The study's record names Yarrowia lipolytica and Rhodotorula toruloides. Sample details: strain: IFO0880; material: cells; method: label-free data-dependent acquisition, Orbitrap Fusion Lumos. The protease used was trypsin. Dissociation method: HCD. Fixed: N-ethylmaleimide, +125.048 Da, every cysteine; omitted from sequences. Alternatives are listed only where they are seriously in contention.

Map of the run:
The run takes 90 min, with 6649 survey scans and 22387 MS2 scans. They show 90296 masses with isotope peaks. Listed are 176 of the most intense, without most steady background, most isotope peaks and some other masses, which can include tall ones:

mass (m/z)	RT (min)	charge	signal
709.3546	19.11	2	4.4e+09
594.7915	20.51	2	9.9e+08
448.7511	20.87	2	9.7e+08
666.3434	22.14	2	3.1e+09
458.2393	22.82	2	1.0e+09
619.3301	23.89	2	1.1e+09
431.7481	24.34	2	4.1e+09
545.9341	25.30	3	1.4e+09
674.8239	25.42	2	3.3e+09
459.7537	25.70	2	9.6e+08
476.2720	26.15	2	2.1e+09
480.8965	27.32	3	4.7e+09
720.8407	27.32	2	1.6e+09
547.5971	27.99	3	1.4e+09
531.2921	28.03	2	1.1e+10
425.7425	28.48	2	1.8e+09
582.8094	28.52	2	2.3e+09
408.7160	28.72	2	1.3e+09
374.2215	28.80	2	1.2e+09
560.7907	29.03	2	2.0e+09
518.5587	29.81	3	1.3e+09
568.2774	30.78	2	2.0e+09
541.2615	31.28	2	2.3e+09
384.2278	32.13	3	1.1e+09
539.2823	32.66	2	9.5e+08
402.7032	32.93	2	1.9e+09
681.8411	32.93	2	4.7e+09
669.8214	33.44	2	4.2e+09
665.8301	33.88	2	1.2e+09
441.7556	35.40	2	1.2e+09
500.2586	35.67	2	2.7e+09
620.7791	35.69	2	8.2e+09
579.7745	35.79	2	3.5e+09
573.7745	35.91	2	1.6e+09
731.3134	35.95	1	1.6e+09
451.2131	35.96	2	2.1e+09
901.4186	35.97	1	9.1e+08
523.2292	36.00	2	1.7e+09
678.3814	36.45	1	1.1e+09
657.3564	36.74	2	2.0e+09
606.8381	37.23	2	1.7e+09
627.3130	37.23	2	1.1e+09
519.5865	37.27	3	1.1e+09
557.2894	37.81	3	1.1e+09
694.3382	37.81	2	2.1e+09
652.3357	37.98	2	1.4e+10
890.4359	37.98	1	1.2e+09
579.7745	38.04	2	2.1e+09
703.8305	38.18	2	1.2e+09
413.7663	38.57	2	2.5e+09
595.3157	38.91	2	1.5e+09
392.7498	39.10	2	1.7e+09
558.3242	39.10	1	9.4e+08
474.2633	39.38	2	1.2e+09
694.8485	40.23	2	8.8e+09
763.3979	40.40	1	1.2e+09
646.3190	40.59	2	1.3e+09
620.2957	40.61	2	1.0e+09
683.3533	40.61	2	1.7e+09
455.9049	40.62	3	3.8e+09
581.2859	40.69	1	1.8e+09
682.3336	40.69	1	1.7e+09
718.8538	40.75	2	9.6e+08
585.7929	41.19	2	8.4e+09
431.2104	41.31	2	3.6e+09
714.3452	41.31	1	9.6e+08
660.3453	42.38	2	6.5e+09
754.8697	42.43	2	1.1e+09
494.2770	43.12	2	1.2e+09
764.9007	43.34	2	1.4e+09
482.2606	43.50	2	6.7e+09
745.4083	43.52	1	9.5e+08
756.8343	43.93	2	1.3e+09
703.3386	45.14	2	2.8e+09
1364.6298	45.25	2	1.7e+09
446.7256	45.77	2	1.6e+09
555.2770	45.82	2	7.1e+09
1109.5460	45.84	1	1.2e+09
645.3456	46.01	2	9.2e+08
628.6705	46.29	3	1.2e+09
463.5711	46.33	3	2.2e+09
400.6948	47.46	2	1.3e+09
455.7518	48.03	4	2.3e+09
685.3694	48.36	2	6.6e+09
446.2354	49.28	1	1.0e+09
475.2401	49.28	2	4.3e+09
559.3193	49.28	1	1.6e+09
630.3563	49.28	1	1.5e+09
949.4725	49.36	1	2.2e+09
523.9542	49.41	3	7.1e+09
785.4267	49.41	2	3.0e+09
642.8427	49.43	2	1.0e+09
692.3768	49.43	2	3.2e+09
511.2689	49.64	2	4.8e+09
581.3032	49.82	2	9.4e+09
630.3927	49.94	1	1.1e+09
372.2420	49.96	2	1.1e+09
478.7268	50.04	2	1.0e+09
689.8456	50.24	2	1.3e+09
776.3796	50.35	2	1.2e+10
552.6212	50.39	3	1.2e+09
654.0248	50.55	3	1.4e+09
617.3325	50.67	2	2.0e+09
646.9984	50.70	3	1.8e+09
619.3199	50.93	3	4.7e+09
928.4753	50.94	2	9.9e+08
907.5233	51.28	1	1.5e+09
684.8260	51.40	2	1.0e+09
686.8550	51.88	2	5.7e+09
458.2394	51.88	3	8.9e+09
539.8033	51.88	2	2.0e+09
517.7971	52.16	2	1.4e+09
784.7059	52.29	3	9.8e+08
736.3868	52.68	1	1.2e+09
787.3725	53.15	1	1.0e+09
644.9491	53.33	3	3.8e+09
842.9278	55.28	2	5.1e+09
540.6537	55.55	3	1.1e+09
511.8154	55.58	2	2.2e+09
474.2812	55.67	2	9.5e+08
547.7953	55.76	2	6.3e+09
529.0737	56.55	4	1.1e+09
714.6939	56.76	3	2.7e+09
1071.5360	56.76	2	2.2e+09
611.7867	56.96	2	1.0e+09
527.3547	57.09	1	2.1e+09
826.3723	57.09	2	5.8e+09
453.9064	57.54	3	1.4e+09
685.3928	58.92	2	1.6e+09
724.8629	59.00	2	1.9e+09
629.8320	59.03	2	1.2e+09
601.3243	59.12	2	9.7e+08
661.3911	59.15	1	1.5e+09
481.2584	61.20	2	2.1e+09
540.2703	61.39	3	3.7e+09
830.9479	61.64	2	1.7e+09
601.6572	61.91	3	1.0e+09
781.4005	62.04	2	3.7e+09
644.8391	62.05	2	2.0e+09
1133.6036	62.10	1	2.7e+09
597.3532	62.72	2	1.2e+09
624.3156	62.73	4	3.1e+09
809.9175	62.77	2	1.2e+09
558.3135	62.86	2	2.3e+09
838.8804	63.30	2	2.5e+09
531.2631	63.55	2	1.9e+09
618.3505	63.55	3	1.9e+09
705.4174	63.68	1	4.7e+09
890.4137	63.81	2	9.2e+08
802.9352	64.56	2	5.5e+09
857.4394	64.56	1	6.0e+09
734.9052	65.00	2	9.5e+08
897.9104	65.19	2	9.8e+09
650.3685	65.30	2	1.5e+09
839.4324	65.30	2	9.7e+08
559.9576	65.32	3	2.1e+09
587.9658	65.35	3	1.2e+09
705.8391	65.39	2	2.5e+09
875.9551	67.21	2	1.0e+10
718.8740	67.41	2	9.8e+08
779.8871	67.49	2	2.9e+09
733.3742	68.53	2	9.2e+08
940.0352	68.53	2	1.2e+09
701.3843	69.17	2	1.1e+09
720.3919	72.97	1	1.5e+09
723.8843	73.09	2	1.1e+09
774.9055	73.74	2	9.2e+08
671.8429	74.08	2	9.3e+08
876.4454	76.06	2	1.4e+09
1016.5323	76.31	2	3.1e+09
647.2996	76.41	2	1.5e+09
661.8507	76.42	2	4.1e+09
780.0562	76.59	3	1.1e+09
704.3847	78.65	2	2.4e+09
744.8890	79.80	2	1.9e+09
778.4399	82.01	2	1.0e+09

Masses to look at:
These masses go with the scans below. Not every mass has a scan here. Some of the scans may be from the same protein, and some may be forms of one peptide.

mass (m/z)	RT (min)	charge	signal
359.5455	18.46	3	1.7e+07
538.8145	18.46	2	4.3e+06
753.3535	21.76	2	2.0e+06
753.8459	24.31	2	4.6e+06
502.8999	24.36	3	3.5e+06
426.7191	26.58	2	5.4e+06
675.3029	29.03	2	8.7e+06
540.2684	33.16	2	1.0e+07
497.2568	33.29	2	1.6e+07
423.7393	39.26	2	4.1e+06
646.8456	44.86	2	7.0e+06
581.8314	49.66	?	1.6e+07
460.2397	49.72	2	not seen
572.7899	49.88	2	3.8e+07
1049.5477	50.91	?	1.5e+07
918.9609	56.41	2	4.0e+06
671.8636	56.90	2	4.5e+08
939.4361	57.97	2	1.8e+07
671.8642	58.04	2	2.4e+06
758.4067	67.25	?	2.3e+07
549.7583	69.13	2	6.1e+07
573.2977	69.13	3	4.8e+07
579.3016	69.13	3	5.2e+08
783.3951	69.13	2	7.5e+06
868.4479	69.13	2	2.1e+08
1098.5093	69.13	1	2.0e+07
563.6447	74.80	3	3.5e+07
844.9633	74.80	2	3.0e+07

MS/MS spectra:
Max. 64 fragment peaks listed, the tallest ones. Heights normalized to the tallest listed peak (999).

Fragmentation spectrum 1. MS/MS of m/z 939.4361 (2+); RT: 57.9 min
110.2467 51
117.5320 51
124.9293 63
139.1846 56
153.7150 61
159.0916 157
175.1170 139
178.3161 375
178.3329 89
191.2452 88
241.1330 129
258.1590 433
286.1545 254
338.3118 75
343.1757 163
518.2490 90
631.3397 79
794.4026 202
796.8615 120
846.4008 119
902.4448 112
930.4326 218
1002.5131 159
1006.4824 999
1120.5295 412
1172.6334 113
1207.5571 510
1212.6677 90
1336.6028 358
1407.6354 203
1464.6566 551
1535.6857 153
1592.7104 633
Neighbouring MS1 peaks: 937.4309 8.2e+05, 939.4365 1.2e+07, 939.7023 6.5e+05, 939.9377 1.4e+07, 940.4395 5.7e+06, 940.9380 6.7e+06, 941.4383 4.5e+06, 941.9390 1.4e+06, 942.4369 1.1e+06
Interpreted peaks: immonium W 159.09; y1 175.12; a2 258.16; b2 286.15; b3 343.18; y5 631.34; y6 794.40; y15++ 796.86; y16++ 846.40; precursor-H2O++ 930.43; y8 1006.48; y9 1120.53; y10 1207.56; y11 1336.60; y12 1407.64; y13 1464.66; y14 1535.69; y15 1592.71
Best match: WVGAGAESNPDYLEVDR, 99%

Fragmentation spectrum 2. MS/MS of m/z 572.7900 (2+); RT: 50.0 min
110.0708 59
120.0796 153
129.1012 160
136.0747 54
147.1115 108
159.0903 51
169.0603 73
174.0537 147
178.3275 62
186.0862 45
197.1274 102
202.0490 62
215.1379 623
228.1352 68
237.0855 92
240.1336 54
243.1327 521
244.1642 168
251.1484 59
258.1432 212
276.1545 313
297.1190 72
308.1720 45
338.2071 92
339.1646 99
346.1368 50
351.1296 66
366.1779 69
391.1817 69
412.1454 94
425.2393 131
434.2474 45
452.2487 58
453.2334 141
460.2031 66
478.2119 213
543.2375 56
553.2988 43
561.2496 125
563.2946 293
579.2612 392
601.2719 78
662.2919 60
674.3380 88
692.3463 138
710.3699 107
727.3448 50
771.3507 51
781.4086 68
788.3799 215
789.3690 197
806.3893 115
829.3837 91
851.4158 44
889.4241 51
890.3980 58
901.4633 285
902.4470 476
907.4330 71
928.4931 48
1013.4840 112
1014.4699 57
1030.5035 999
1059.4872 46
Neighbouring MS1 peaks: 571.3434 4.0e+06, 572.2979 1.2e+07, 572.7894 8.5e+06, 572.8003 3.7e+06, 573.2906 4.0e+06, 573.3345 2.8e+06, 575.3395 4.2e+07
Interpreted peaks: y1-H2O 129.10; y1 147.11; a2 215.14; b2 243.13; y2-H2O 258.14; y2 276.15; b3-H2O 338.21; y3 391.18; a4 425.24; b4 453.23; y4-H2O 460.20; y4 478.21; y5-H2O 561.25; y5 579.26; y6-H2O 674.34; y6 692.35; y7-H2O 771.35; y7 789.37; b8-H2O 851.42; y8 902.45; y9-H2O 1013.48; y9-NH3 1014.47
Best match: LEIN[Ammonia-loss]LTSDEK, 75%; else something else, 25%

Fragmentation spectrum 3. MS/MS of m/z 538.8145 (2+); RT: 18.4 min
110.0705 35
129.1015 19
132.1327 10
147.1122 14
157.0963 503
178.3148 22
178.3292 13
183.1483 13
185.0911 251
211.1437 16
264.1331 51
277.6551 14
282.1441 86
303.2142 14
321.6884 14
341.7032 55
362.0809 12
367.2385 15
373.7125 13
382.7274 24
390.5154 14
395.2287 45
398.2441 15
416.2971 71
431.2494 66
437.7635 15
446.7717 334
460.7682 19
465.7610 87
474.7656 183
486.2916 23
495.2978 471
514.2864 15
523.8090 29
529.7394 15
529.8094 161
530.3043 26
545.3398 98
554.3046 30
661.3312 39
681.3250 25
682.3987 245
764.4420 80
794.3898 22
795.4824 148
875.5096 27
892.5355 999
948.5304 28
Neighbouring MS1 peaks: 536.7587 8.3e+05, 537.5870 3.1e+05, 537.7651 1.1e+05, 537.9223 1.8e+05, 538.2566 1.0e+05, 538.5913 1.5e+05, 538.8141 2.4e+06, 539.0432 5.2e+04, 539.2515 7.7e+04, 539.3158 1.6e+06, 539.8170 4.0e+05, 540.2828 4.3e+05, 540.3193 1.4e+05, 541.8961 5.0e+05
Interpreted peaks: immonium H 110.07; y1-H2O 129.10; y1 147.11; a2 157.10; internal PL-CO 183.15; b2 185.09; internal PL 211.14; b3-H2O 264.13; b3 282.14; y2 303.21; y5++ 341.70; b4 395.23; y6++ 398.24; y3 416.30; y7-H2O++ 437.76; y7++ 446.77; b8++ 465.76; y8-H2O++ 486.29; y8++ 495.30; precursor-H2O++ 529.81; precursor-NH3++ 530.30; y4 545.34; b6 661.33; y5 682.40; y6 795.48; y7-NH3 875.51; y7 892.54
Best match: SPPLHELRK, 99%

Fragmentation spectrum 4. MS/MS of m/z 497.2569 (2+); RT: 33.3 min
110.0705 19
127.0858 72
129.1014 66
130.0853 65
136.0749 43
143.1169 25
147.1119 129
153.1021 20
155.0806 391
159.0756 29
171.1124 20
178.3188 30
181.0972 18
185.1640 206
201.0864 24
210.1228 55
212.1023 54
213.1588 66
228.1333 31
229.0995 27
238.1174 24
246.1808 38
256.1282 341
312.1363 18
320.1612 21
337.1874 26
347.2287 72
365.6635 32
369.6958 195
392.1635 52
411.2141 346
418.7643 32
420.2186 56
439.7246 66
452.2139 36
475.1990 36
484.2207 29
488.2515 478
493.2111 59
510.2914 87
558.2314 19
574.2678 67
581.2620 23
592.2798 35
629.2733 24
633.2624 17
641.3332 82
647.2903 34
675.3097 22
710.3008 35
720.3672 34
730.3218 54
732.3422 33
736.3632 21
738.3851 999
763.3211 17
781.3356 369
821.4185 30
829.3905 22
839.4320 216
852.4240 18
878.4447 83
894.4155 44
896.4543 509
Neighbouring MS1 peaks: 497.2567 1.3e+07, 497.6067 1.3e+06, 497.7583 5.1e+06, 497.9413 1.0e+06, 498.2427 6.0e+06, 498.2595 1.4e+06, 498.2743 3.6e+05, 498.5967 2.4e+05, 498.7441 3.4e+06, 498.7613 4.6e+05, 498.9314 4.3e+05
Interpreted peaks: a2 127.09; y1-H2O 129.10; y1-NH3 130.09; immonium Y 136.07; y1 147.11; b2 155.08; internal GT 159.08; a3 228.13; internal PM 229.10; b3-H2O 238.12; y2 246.18; b3 256.13; y3 347.23; y6++ 369.70; internal PMY 392.16; y7-H2O++ 411.21; y7++ 420.22; y8-H2O++ 439.72; b5 484.22; precursor-H2O++ 488.25; internal TPMY 493.21; y4 510.29; internal PMYTV 592.28; b6-H2O 629.27; y5 641.33; b6 647.29; y6-H2O 720.37; b7-H2O 730.32; y6 738.39; y7-H2O 821.42; b8-H2O 829.39; y7 839.43; y8-H2O 878.44; y8 896.45
Best match: PGTPMYTVK, 99%

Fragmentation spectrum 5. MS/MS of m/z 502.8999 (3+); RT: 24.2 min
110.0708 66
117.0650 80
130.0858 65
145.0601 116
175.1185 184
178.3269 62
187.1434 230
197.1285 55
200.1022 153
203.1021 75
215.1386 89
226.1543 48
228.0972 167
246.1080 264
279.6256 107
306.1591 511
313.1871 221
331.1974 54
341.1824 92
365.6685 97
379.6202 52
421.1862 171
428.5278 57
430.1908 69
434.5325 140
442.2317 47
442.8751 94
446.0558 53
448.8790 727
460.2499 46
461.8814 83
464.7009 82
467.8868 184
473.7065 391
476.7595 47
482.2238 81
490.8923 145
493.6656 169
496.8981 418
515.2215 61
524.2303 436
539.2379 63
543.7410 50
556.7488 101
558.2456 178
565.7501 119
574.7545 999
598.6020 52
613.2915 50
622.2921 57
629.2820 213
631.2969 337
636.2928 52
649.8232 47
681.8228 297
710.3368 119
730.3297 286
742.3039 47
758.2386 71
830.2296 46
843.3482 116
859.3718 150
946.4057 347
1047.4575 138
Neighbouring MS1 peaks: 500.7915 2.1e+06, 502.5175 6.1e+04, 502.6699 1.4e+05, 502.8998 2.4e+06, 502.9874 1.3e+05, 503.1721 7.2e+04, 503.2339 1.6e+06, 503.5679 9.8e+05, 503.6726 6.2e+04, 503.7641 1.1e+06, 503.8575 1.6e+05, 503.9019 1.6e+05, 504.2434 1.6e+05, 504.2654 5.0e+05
Interpreted peaks: immonium H 110.07; a2 117.07; b2 145.06; y1 175.12; internal TL-CO 187.14; internal TL-H2O 197.13; internal TT 203.10; internal TL 215.14; b3-H2O 228.10; b3 246.11; y4++ 279.63; y2 306.16; b4-H2O 341.18; y6++ 365.67; y3 421.19; y7++ 430.19; b5-H2O 442.23; y8-H2O++ 464.70; y8++ 473.71; precursor-H2O+++ 496.90; y9-H2O++ 515.22; y9++ 524.23; y4 558.25; y10-H2O++ 565.75; y10++ 574.75; y11-H2O++ 622.29; y5 629.28; y11++ 631.30; y12++ 681.82; y13++ 710.34; y6 730.33; y7 859.37; y8 946.41; y9 1047.46
Best match: SGTLTTSETAHN[Deamidated]MR, 99%

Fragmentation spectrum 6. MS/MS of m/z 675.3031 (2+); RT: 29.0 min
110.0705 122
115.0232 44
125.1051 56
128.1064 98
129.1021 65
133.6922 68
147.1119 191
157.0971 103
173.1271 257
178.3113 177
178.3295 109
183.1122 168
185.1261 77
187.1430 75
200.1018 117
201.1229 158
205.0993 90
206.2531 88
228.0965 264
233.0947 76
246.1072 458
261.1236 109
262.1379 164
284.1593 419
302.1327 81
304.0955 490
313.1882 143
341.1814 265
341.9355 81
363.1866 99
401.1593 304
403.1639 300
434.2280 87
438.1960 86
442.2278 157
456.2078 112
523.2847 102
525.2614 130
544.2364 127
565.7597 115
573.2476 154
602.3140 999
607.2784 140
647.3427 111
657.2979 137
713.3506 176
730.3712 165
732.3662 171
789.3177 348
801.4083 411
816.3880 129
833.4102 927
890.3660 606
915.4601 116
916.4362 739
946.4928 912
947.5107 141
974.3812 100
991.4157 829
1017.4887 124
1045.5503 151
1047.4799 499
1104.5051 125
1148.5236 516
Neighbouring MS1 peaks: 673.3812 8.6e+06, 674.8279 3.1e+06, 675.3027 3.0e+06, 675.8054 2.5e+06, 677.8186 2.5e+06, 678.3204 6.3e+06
Relative to scan 5, this peptide measures about 157.09 Da lighter. Recurring here: that scan's b3. Shifted by that mass: that scan's y4 to 401.16 (y3 here), y6 to 573.25 (y5 here), y8 to 789.32 (y7 here), y9 to 890.37 (y8 here).
Interpreted peaks: immonium H 110.07; b3-H2O 228.10; b3 246.11; internal ETA 302.13; b4-H2O 341.18; y3 401.16; b5-H2O 442.23; y10-NH3++ 544.24; y5 573.25; y7 789.32; y8 890.37; y9-NH3 974.38; y9 991.42; y10 1104.51
Best match: SGTLTTSETAHNM, 99%

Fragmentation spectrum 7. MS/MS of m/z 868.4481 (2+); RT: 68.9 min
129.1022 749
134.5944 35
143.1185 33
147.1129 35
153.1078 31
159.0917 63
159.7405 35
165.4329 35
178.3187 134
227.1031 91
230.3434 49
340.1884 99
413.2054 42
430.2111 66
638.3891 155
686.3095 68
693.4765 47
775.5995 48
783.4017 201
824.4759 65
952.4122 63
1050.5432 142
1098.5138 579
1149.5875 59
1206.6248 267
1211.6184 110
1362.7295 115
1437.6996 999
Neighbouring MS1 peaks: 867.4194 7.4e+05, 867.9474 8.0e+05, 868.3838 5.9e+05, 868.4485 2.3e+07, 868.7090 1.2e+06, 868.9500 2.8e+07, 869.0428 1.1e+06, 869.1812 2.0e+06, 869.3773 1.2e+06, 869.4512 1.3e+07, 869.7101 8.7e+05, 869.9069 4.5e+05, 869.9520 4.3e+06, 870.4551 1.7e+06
Interpreted peaks: y1-H2O 129.10; a2 143.12; y1 147.11; internal PE 227.10; internal PEI 340.19; internal PSLD 413.21; b6 638.39; y5 686.31; y13++ 783.40; y9 1098.51; y10 1211.62; y12 1437.70
Best match: GLKPEIPSLDNFYDK, 90%

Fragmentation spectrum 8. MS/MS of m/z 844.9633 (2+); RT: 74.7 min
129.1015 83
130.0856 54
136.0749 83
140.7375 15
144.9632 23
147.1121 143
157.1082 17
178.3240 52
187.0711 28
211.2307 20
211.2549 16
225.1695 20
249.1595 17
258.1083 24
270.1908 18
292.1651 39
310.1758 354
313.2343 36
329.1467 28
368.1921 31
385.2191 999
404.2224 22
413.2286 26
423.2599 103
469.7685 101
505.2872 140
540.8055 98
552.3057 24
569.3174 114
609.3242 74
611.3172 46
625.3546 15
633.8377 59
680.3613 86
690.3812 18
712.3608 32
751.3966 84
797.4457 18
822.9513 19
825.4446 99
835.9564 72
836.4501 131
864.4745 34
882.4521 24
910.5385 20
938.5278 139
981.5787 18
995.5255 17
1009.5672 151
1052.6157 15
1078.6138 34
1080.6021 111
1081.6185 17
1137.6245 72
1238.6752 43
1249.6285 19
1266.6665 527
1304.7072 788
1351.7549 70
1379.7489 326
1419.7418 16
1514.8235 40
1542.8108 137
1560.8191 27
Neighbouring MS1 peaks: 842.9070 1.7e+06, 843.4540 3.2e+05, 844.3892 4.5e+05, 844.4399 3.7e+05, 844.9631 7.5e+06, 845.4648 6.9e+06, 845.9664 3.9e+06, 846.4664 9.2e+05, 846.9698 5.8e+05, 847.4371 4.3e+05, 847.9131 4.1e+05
Interpreted peaks: y1-H2O 129.10; y1-NH3 130.09; immonium Y 136.07; y1 147.11; internal GE 187.07; internal AGE 258.11; b2 270.19; y2-H2O 292.17; y2 310.18; internal AAGE 329.15; b3-NH3 368.19; b3 385.22; b7-H2O++ 404.22; b7++ 413.23; y3 423.26; b8++ 469.77; b9++ 505.29; b10++ 540.81; y4 552.31; b11++ 569.32; y5 609.32; b5 611.32; internal PETLLA 625.35; b12++ 633.84; y6 680.36; b13++ 690.38; b6 712.36; y7 751.40; a7 797.45; b7 825.44; precursor-H2O++ 835.96; precursor-NH3++ 836.45; y8 864.47; a8 910.54; b8 938.53; b9 1009.57; a10 1052.62; y10 1078.61; b10 1080.60; b11 1137.62; a12 1238.68; b12 1266.67; y12 1304.71; a13 1351.75; b13 1379.75; y13 1419.74; a14 1514.82; b14 1542.81
Best match: RLDPETLLAAGEIYK, 99%

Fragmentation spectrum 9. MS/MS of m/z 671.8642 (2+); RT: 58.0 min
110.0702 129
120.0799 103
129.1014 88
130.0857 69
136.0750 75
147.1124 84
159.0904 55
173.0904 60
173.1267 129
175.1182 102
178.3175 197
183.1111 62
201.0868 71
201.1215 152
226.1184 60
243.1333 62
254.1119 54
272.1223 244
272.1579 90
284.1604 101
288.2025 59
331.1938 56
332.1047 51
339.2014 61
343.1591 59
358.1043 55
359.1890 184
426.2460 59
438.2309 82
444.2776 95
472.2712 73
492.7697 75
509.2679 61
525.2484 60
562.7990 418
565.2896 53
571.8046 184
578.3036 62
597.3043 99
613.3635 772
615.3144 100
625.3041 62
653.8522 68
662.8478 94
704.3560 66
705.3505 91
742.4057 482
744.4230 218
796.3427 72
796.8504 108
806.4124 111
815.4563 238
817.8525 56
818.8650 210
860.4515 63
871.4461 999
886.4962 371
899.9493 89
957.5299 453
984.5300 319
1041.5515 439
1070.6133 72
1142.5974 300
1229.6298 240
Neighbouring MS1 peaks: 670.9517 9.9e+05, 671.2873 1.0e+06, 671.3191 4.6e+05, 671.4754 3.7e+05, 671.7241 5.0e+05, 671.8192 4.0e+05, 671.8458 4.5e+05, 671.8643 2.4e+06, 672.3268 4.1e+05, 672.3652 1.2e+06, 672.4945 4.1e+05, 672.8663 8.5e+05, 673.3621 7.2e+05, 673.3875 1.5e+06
Interpreted peaks: a2 173.13; y1 175.12; b2-H2O 183.11; b2 201.12; internal LE 243.13; internal TGL 272.16; b3-H2O 284.16; y2 288.20; a4 331.19; b4 359.19; a5 444.28; b5 472.27; y8++ 492.77; y10-H2O++ 562.80; y10++ 571.80; y5 613.36; y11++ 615.31; precursor-H2O++ 662.85; y6 742.41; y7 871.45; y8 984.53; y9 1041.55; y10 1142.60; y11 1229.63
Best match: ISTGLEEPEVLR, 99%

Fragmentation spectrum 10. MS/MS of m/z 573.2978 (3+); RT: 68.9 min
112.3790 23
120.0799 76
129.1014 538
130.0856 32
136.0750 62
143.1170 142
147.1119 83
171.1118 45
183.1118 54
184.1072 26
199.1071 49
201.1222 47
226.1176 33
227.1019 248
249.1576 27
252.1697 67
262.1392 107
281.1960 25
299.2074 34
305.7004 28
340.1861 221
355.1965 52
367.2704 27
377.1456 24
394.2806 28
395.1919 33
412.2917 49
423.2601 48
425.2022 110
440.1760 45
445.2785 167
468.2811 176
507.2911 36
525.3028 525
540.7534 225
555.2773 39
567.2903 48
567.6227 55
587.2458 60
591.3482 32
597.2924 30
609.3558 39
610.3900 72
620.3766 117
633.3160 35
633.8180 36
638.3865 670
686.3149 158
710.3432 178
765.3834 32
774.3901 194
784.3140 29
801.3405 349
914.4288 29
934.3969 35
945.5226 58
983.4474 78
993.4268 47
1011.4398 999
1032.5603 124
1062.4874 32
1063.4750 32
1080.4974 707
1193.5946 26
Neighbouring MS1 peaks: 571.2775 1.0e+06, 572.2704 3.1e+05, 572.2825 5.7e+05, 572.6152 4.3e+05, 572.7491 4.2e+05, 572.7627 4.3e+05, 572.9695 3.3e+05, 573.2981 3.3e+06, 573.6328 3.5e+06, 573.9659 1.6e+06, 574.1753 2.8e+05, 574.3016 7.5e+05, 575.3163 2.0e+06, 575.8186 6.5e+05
Against scan 7, the neutral mass is about 18.01 Da lighter. Recurring here: that scan's b6, y1 and y5. Shifted by that mass, divided by the ion's charge: that scan's y9 to 1080.50, y13++ to 774.39.
Interpreted peaks: immonium F 120.08; y1-H2O 129.10; y1-NH3 130.09; immonium Y 136.08; a2 143.12; y1 147.11; b2 171.11; internal S[Dehydrated]L 183.11; internal PE-CO 199.11; internal PE 227.10; y2 262.14; b3-H2O 281.20; b3 299.21; internal PEI 340.19; internal KPE 355.20; internal DNF 377.15; internal PS[Dehydrated]LD 395.19; y3 425.20; internal LKPE 468.28; b5-H2O 507.29; b5 525.30; y9++ 540.75; precursor-H2O+++ 567.29; precursor-NH3+++ 567.62; y10++ 597.29; a6 610.39; b6-H2O 620.38; b6 638.39; y5 686.31; y12++ 710.34; y13-H2O++ 765.38; y13++ 774.39; y6-NH3 784.31; y6 801.34; y7 914.43; y8 983.45; y9-H2O 1062.49; y9-NH3 1063.48; y9 1080.50
Best match: GLKPEIPS[Dehydrated]LDNFYDK, 90%

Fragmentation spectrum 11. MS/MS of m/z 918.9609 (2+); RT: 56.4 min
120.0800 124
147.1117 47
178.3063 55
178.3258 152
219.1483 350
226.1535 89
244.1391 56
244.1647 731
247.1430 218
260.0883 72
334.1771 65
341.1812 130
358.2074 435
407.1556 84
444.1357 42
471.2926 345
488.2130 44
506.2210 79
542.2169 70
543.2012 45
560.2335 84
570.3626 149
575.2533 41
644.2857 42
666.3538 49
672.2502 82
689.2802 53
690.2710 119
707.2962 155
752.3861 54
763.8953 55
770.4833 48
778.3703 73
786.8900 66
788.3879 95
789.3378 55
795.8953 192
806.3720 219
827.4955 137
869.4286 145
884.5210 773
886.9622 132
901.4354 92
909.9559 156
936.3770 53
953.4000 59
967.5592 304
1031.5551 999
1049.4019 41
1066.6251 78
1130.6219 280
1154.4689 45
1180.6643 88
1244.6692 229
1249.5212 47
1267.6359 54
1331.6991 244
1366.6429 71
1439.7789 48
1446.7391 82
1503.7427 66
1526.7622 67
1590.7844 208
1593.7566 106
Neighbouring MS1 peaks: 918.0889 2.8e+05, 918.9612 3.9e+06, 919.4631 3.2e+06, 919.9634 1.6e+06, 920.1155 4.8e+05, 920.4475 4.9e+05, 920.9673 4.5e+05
Interpreted peaks: immonium F 120.08; y1 147.11; a2 219.15; y2-H2O 226.15; y2 244.16; b2 247.14; internal SGD 260.09; b3 334.18; y3-NH3 341.18; y3 358.21; internal FSGD 407.16; y4 471.29; b5-H2O 488.21; b5 506.22; y5 570.36; b6-H2O 575.25; y13++ 666.35; b7-H2O 689.28; b7-NH3 690.27; b7 707.30; y15++ 752.39; y16-CH4SO++ 763.90; y7 770.48; a8 778.37; y16-H2O++ 786.89; b8-NH3 789.34; y16++ 795.90; b8 806.37; y8 827.50; y17++ 869.43; y9 884.52; precursor-CH4SO++ 886.96; precursor-H2O++ 909.96; b9-NH3 936.38; b9 953.40; y10-CH4SO 967.56; y10 1031.56; y11-CH4SO 1066.63; y11 1130.62; b12 1154.47; y12-CH4SO 1180.66; y12 1244.67; y13 1331.70; b14 1366.64; y14 1446.74; y15 1503.74; y16 1590.78; b16 1593.76
Best match: VFSGDSNVM[Oxidation]GGSLVLNPK, 99%

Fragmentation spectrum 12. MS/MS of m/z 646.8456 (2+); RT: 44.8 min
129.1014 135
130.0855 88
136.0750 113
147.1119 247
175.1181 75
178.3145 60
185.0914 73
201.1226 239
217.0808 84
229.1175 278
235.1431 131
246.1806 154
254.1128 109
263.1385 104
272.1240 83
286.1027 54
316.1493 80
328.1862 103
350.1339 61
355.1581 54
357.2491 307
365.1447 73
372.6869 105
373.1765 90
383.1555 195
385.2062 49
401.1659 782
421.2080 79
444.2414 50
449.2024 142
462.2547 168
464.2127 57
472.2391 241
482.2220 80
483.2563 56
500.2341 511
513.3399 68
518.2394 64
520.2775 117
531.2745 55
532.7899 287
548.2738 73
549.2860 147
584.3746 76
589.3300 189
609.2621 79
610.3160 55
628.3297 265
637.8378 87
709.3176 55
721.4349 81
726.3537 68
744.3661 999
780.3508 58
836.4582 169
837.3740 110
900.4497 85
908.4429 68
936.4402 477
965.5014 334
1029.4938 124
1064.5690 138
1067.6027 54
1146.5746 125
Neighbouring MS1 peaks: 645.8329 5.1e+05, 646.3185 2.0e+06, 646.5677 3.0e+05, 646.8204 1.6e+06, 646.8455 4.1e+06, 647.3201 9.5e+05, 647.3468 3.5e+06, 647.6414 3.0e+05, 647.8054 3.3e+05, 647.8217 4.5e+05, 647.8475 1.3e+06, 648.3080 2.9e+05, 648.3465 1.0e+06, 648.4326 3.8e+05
Interpreted peaks: y1-H2O 129.10; y1-NH3 130.09; y1 147.11; a2 201.12; b2 229.12; b3 328.19; b6++ 355.16; y3 357.25; y9++ 483.26; y5 513.34; y10++ 532.79; y6 584.37; y11++ 589.33; precursor-H2O++ 637.84; b6 709.32; y7 721.43; b7 780.35; y8 836.46; b8 837.37; a9 908.44; b9 936.44; y9 965.50; y10 1064.57; b11 1146.57
Best match: DLVEDHAGVPLK, 99%

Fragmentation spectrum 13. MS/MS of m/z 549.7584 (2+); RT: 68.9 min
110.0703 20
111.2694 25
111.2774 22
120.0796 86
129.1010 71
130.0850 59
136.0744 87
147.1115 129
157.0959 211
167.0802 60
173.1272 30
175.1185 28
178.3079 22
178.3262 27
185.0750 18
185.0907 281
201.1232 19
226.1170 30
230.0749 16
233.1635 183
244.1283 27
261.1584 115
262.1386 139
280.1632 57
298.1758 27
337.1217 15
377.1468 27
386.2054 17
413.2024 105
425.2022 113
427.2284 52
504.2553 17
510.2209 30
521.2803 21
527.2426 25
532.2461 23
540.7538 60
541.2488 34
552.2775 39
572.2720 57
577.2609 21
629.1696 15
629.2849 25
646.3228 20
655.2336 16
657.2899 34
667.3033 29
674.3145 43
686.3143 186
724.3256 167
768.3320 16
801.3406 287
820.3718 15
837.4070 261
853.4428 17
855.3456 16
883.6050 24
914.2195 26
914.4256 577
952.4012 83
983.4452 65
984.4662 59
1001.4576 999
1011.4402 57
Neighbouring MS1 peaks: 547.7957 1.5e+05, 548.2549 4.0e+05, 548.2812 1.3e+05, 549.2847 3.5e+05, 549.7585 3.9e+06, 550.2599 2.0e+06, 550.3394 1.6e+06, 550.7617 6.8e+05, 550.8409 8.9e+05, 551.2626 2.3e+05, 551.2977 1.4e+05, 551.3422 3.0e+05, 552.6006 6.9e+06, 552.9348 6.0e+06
Against scan 10, this peptide measures about 619.37 Da lighter. The two peak together, so the shorter may have broken off the longer in the ion source. The peaks in common include that scan's y1, y2, y3, y5, y6 and y7.
Interpreted peaks: immonium F 120.08; y1-H2O 129.10; y1-NH3 130.09; immonium Y 136.07; y1 147.11; a2 157.10; b2-H2O 167.08; internal SL-CO 173.13; b2 185.09; internal SL 201.12; internal DN 230.07; y2-H2O 244.13; y2 262.14; b3-H2O 280.16; b3 298.18; internal DNF 377.15; b4 413.20; y3 425.20; b5-NH3 510.22; b5 527.24; precursor-H2O++ 540.75; precursor-NH3++ 541.25; y4 572.27; a6 646.32; b6-NH3 657.29; b6 674.31; y5 686.31; y6 801.34; y7 914.43; b8 952.40; y8-H2O 983.45; y8 1001.46
Best match: PSLDNFYDK, 99%

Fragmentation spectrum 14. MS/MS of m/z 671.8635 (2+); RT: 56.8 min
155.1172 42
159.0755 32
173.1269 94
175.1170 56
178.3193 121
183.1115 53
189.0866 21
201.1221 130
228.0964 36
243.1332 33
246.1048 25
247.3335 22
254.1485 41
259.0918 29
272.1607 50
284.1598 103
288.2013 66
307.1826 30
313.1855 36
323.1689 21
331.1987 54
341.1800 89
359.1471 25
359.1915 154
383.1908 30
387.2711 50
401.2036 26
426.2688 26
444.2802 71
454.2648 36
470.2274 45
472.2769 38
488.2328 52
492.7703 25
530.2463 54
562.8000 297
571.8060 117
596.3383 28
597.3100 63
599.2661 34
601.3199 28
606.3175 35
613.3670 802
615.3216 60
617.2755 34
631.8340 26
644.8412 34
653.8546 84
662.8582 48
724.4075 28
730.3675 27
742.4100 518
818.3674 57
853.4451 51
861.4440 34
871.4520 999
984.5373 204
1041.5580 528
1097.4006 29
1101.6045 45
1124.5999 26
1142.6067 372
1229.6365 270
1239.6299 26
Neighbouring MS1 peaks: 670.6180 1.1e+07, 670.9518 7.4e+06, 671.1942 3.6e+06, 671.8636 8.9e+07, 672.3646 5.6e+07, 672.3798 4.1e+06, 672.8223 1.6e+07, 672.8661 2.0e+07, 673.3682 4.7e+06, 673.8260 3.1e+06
Same precursor as scan 9. Recurring here: that scan's y7, y8, y8++, y9, y10, y10++, y11 and y11++.
Interpreted peaks: internal TG 159.08; a2 173.13; y1 175.12; b2-H2O 183.11; internal ST 189.09; b2 201.12; internal LE 243.13; internal TGL-H2O 254.15; internal EE 259.09; internal TGL 272.16; b3-H2O 284.16; y2 288.20; a4 331.20; b4-H2O 341.18; b4 359.19; y3 387.27; internal TGLE 401.20; a5 444.28; b5-H2O 454.26; b5 472.28; y8++ 492.77; y10-H2O++ 562.80; y10++ 571.81; y5-NH3 596.34; b6 601.32; y11-H2O++ 606.32; y5 613.37; y11++ 615.32; precursor-H2O++ 662.86; b7 730.37; y6 742.41; y7-H2O 853.45; y7 871.45; y8 984.54; y9 1041.56; y10-H2O 1124.60; y10 1142.61; y11 1229.64
Best match: ISTGLEEPEVLR, 99%

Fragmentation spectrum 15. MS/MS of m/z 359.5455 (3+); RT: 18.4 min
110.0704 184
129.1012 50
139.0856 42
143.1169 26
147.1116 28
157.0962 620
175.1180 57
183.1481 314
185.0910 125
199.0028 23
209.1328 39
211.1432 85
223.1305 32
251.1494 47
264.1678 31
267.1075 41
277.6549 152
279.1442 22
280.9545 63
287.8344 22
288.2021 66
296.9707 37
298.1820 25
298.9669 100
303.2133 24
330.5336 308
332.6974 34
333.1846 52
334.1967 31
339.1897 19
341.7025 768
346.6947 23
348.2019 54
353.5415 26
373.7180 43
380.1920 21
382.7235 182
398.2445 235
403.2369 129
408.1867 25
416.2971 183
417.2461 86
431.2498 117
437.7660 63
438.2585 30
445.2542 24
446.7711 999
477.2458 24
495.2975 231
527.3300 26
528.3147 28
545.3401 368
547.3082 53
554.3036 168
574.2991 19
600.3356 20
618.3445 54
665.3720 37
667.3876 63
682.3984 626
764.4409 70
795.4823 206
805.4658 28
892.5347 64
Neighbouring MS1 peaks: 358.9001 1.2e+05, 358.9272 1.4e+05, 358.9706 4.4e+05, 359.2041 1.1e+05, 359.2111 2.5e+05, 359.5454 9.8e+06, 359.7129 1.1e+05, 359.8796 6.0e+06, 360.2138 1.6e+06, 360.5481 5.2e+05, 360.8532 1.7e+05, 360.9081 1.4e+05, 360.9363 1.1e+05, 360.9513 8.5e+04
The same neutral mass as scan 3, in a different charge state and at about the same time. The peaks in common include scan 3's y4, y5, y5++, y6, y6++, y7, y7++ and y8++.
Interpreted peaks: immonium H 110.07; y1-H2O 129.10; y1 147.11; a2 157.10; internal PL-CO 183.15; b2 185.09; internal PL 211.14; internal LH 251.15; y4-H2O++ 264.17; internal HE 267.11; y7+++ 298.18; y2 303.21; y8+++ 330.53; y5-H2O++ 332.70; y5++ 341.70; internal PLH 348.20; precursor-H2O+++ 353.54; internal LHE 380.19; y6++ 398.24; y3 416.30; y7-H2O++ 437.77; y7-NH3++ 438.26; internal PPLH 445.25; y7++ 446.77; internal PLHE 477.25; y8++ 495.30; y4-H2O 527.33; y4-NH3 528.31; y4 545.34; internal PPLHE 574.30; y5-NH3 665.37; y5 682.40; y6 795.48; y7 892.53
Best match: SPPLHELRK, 99%

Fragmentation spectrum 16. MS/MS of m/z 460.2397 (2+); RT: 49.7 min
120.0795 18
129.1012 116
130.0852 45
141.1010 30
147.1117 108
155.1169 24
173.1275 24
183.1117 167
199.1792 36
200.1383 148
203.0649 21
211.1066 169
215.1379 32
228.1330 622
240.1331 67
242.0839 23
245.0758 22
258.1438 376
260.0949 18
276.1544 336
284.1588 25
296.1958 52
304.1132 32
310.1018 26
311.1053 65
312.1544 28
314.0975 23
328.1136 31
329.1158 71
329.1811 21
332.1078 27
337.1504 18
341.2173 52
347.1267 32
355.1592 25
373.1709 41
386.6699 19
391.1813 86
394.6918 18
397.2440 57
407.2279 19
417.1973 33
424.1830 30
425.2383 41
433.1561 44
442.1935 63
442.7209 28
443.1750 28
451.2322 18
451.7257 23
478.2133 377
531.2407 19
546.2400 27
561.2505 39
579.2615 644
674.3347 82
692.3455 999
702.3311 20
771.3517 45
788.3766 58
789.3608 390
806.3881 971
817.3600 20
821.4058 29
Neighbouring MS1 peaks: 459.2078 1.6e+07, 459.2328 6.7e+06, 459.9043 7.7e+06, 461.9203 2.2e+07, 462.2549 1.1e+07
Interpreted peaks: y1-H2O 129.10; y1-NH3 130.09; y1 147.11; a2 200.14; internal SD 203.06; b2-NH3 211.11; internal LT 215.14; b2 228.13; internal DE 245.08; y2-H2O 258.14; y2 276.15; internal TSD 304.11; internal SDE-H2O 314.10; internal NLT 329.18; internal SDE 332.11; b3 341.22; y3-H2O 373.17; y3 391.18; y7-H2O++ 394.69; internal LTSD 417.20; b4-NH3 425.24; internal TSDE 433.16; precursor-H2O++ 451.23; precursor-NH3++ 451.73; y4 478.21; y5-H2O 561.25; y5 579.26; y6-H2O 674.33; y6 692.35; y7-H2O 788.38; y7-NH3 789.36; y7 806.39
Best match: INLTSDEK, 99%

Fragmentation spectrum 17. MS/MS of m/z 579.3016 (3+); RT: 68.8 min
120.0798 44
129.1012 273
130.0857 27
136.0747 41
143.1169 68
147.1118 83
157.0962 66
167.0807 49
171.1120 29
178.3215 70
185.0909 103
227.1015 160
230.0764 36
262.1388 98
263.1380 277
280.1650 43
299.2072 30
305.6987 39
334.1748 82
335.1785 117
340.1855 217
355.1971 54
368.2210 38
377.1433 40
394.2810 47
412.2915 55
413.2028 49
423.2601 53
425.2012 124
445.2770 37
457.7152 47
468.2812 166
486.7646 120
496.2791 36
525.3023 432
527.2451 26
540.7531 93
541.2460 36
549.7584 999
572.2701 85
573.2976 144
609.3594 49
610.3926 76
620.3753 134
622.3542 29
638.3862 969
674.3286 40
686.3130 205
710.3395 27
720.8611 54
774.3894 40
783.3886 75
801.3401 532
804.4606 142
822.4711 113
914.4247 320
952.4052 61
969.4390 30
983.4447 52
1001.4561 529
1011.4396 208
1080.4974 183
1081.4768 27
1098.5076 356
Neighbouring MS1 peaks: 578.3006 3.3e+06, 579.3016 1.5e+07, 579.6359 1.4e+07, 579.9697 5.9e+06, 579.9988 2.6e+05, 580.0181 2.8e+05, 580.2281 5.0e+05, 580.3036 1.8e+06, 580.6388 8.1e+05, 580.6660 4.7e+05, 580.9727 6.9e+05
The same neutral mass as scan 7, in a different charge state and at about the same time. Shared peaks include that scan's b6, y1, y5, y9 and y13++.
Interpreted peaks: immonium F 120.08; y1-H2O 129.10; y1-NH3 130.09; immonium Y 136.07; a2 143.12; y1 147.11; internal PS-CO 157.10; internal PS-H2O 167.08; b2 171.11; internal PS 185.09; internal PE 227.10; internal DN 230.08; y2 262.14; b3 299.21; internal PEI 340.19; internal KPE 355.20; b7++ 368.22; internal DNF 377.14; internal PSLD 413.20; y3 425.20; y7++ 457.72; b9++ 468.28; b5 525.30; internal PSLDN 527.25; y9-H2O++ 540.75; y9-NH3++ 541.25; y9++ 549.76; y4 572.27; precursor-H2O+++ 573.30; a6 610.39; b6-H2O 620.38; b6 638.39; y5 686.31; y12-H2O++ 710.34; y13-H2O++ 774.39; y13++ 783.39; y6 801.34; b8-H2O 804.46; b8 822.47; y7 914.42; y8-H2O 983.44; y8 1001.46; y9-H2O 1080.50; y9-NH3 1081.48; y9 1098.51
Best match: GLKPEIPSLDNFYDK, 99%

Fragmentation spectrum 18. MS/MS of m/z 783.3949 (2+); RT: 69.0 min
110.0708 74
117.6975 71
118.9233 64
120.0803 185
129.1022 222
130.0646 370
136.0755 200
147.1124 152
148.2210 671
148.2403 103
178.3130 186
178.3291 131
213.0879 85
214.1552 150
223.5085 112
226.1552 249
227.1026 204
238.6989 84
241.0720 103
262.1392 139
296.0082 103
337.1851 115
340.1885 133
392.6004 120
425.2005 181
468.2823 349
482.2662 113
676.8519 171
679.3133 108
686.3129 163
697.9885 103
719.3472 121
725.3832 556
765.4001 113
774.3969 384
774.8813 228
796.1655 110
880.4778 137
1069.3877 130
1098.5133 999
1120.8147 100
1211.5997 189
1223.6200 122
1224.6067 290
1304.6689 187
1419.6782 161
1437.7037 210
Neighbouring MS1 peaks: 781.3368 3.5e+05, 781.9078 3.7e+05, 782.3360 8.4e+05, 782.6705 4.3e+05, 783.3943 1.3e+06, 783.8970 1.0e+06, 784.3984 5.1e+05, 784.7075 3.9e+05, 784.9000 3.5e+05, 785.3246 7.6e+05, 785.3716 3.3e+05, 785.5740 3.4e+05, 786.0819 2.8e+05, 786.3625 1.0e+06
Against scan 7, this peptide measures about 170.11 Da lighter. The two peak together, so the shorter may have broken off the longer in the ion source. The peaks in common include scan 7's y1, y5, y9, y10 and y12. Shifted by that mass: scan 7's b6 to 468.28 (b4 here).
Interpreted peaks: immonium F 120.08; y1-H2O 129.10; immonium Y 136.08; y1 147.11; b2 226.16; internal PE 227.10; y2 262.14; b3-H2O 337.19; internal PEI 340.19; y3 425.20; b4 468.28; y5 686.31; y12++ 719.35; precursor-H2O++ 774.40; precursor-NH3++ 774.88; b8 880.48; y9 1098.51; y10 1211.60; b11 1304.67; b12 1419.68; y12 1437.70
Best match: KPEIPSLDNFYDK, 99%

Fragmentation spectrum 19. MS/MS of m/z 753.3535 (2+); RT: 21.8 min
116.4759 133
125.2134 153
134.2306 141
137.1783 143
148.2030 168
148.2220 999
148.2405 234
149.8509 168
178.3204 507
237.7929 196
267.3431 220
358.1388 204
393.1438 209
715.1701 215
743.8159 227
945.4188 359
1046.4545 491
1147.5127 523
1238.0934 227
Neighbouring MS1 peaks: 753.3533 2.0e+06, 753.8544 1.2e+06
Relative to scan 6, the neutral mass is about 156.10 Da heavier. Shifted by that mass: scan 6's y7 to 945.42 (y8 here), y8 to 1046.45 (y9 here), y9 to 1147.51 (y10 here).
Interpreted peaks: y8 945.42; y9 1046.45; y10 1147.51
Best match: SGTLTTSETAHNMR, 60%; else something else, 40%

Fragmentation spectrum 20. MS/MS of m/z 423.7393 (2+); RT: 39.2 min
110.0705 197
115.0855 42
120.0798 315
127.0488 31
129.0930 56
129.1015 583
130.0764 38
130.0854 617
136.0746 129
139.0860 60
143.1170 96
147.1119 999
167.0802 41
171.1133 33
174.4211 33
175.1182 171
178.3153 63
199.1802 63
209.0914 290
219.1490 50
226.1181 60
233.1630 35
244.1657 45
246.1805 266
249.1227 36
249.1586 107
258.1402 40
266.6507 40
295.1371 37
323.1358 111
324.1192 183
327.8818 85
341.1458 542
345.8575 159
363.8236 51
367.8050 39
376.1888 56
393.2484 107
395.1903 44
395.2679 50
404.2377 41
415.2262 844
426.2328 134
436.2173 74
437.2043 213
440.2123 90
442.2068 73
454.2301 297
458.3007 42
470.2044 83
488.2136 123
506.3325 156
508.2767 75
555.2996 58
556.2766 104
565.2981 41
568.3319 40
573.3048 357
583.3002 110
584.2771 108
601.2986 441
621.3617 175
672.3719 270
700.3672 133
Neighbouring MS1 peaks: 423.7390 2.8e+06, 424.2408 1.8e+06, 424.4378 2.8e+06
Interpreted peaks: immonium F 120.08; y1-H2O 129.10; y1-NH3 130.09; y1 147.11; b2-NH3 209.09; b2 226.12; y2 246.18; b3-H2O 323.14; b3-NH3 324.12; b3 341.15; internal DLF 376.19; y3 393.25; precursor-NH3++ 415.23; a4 426.23; b4-H2O 436.22; b4-NH3 437.20; b4 454.23; y4 506.33; a5 573.30; b5-NH3 584.28; b5 601.30; y5 621.36; a6 672.37; b6 700.37
Best match: KD[Dehydrated]DLFVK, 90%

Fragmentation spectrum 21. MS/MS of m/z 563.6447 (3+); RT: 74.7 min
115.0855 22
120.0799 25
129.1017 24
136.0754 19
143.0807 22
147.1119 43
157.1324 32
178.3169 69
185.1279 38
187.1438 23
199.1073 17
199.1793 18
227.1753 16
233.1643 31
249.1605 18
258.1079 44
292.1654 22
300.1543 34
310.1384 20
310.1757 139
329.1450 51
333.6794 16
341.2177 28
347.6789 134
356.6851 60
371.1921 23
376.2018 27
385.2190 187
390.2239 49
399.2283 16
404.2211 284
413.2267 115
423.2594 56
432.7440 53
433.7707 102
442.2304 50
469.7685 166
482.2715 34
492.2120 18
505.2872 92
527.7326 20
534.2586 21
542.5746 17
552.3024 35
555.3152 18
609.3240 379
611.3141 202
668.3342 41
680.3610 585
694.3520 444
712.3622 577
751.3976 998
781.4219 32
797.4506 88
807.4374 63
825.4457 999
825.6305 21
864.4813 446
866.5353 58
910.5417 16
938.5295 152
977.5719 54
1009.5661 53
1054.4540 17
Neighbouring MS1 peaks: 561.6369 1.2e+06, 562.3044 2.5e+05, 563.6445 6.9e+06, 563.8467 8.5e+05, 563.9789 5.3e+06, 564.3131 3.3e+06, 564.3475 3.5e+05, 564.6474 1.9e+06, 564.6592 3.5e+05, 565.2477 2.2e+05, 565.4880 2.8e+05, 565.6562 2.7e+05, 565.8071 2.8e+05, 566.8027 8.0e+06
The same neutral mass as scan 8, at another charge and at about the same time. Shared peaks include that scan's y1, y2, y3, y4, y5, y6, y7 and y8.
Interpreted peaks: internal AA-CO 115.09; y1-H2O 129.10; immonium Y 136.08; internal AA 143.08; y1 147.11; internal LA-CO 157.13; internal LA 185.13; internal LL-CO 199.18; internal LL 227.18; internal AGE 258.11; y2-H2O 292.17; internal GEI 300.15; y2 310.18; internal AAGE 329.15; b6-H2O++ 347.68; b6++ 356.69; internal AGEI 371.19; y7++ 376.20; b3 385.22; b7-H2O++ 404.22; b7++ 413.23; y3 423.26; y8++ 432.74; b8++ 469.77; b4 482.27; b9++ 505.29; y4 552.30; y5 609.32; b5 611.31; y6 680.36; b6-H2O 694.35; b6 712.36; y7 751.40; a7 797.45; b7-H2O 807.44; b7 825.45; y8 864.48; b8 938.53; y9 977.57; b9 1009.57
Best match: RLDPETLLAAGEIYK, 99%

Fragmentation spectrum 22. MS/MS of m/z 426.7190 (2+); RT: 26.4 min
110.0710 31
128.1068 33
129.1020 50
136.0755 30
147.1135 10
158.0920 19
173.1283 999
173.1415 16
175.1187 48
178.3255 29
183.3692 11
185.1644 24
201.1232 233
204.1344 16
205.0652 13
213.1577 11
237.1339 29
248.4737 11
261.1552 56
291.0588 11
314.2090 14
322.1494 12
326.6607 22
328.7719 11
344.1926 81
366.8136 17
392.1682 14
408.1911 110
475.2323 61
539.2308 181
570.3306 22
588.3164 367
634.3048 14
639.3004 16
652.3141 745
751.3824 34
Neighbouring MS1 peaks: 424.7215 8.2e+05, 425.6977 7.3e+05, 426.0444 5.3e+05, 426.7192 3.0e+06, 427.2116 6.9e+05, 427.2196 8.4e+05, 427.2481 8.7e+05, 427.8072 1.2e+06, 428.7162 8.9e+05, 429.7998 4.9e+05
Interpreted peaks: y1-H2O 129.10; y1 147.11; a2 173.13; internal VL-CO 185.16; b2 201.12; y2 204.13; internal M[Oxidation]G 205.07; internal VL 213.16; y3 261.16; b3 314.21; y6++ 326.66; y4-CH4SO 344.19; internal LMM[Oxidation] 392.17; y4 408.19; y5-CH4SO 475.23; y5 539.23; y6-CH4SO 588.32; y6 652.31; y7 751.38
Best match: TVLMM[Oxidation]GGK, 95%

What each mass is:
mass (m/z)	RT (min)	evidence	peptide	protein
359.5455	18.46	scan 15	SPPLHELRK	Putative cystathionine gamma-synthase (A0A0K3CQE2)
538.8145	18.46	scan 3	SPPLHELRK	Putative cystathionine gamma-synthase (A0A0K3CQE2)
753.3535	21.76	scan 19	SGTLTTSETAHNMR (uncertain)	Elongation factor 2 (A0A2T0AAN7), if the peptide is right
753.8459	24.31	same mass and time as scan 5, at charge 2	SGTLTTSETAHN[Deamidated]MR	Elongation factor 2 (A0A2T0AAN7)
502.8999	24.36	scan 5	SGTLTTSETAHN[Deamidated]MR	Elongation factor 2 (A0A2T0AAN7)
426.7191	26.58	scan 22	TVLMM[Oxidation]GGK	Elongation factor 2 (A0A2T0AAN7)
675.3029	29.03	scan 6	SGTLTTSETAHNM	Elongation factor 2 (A0A2T0AAN7)
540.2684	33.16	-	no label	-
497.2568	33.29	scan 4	PGTPMYTVK	Elongation factor 2 (A0A2T0AAN7)
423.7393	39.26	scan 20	KD[Dehydrated]DLFVK	Elongation factor 2 (A0A2T0AAN7)
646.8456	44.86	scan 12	DLVEDHAGVPLK	Elongation factor 2 (A0A2T0AAN7)
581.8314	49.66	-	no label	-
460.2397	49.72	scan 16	INLTSDEK	Elongation factor 2 (A0A2T0AAN7)
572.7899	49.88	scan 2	LEIN[Ammonia-loss]LTSDEK (uncertain)	Elongation factor 2 (A0A2T0AAN7), if the peptide is right
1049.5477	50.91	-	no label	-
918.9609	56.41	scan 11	VFSGDSNVM[Oxidation]GGSLVLNPK	Putative cystathionine gamma-synthase (A0A0K3CQE2)
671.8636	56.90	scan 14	ISTGLEEPEVLR	Putative cystathionine gamma-synthase (A0A0K3CQE2)
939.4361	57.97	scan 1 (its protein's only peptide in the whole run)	WVGAGAESNPDYLEVDR	Pyridoxal phosphate-dependent transferase (A0A0K3CPL2) (rests on one peptide)
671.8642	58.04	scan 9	ISTGLEEPEVLR	Putative cystathionine gamma-synthase (A0A0K3CQE2)
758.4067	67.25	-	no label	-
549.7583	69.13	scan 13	PSLDNFYDK	Elongation factor 2 (A0A2T0AAN7)
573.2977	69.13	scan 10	GLKPEIPS[Dehydrated]LDNFYDK	Elongation factor 2 (A0A2T0AAN7)
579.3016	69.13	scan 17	GLKPEIPSLDNFYDK	Elongation factor 2 (A0A2T0AAN7)
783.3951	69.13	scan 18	KPEIPSLDNFYDK	Elongation factor 2 (A0A2T0AAN7)
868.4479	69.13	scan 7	GLKPEIPSLDNFYDK	Elongation factor 2 (A0A2T0AAN7)
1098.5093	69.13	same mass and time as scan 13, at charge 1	PSLDNFYDK	Elongation factor 2 (A0A2T0AAN7)
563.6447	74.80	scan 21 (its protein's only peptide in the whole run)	RLDPETLLAAGEIYK	RHTO0S14e03840g1_1 (A0A061BKB6) (rests on one peptide)
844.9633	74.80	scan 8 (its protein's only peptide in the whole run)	RLDPETLLAAGEIYK	RHTO0S14e03840g1_1 (A0A061BKB6) (rests on one peptide)

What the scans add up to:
- Scans 3, 9, 11, 14 and 15: 3 peptides of Putative cystathionine gamma-synthase (FGENESH: predicted gene_16.105, A0A0K3CQE2). These scans cover residues 496-504, 541-558 and 738-749 of its 774 residues.
- Scans 4, 5, 6, 7, 10, 12, 13, 16, 17, 18, 20 and 22: 10 peptides of Elongation factor 2 (AAT19DRAFT_14093, A0A2T0AAN7). These scans cover residues 349-356, 467-473, 478-485, 510-523, 588-599, 805-813 and 871-885 of its 886 residues. Scans 2 and 19 may belong here too.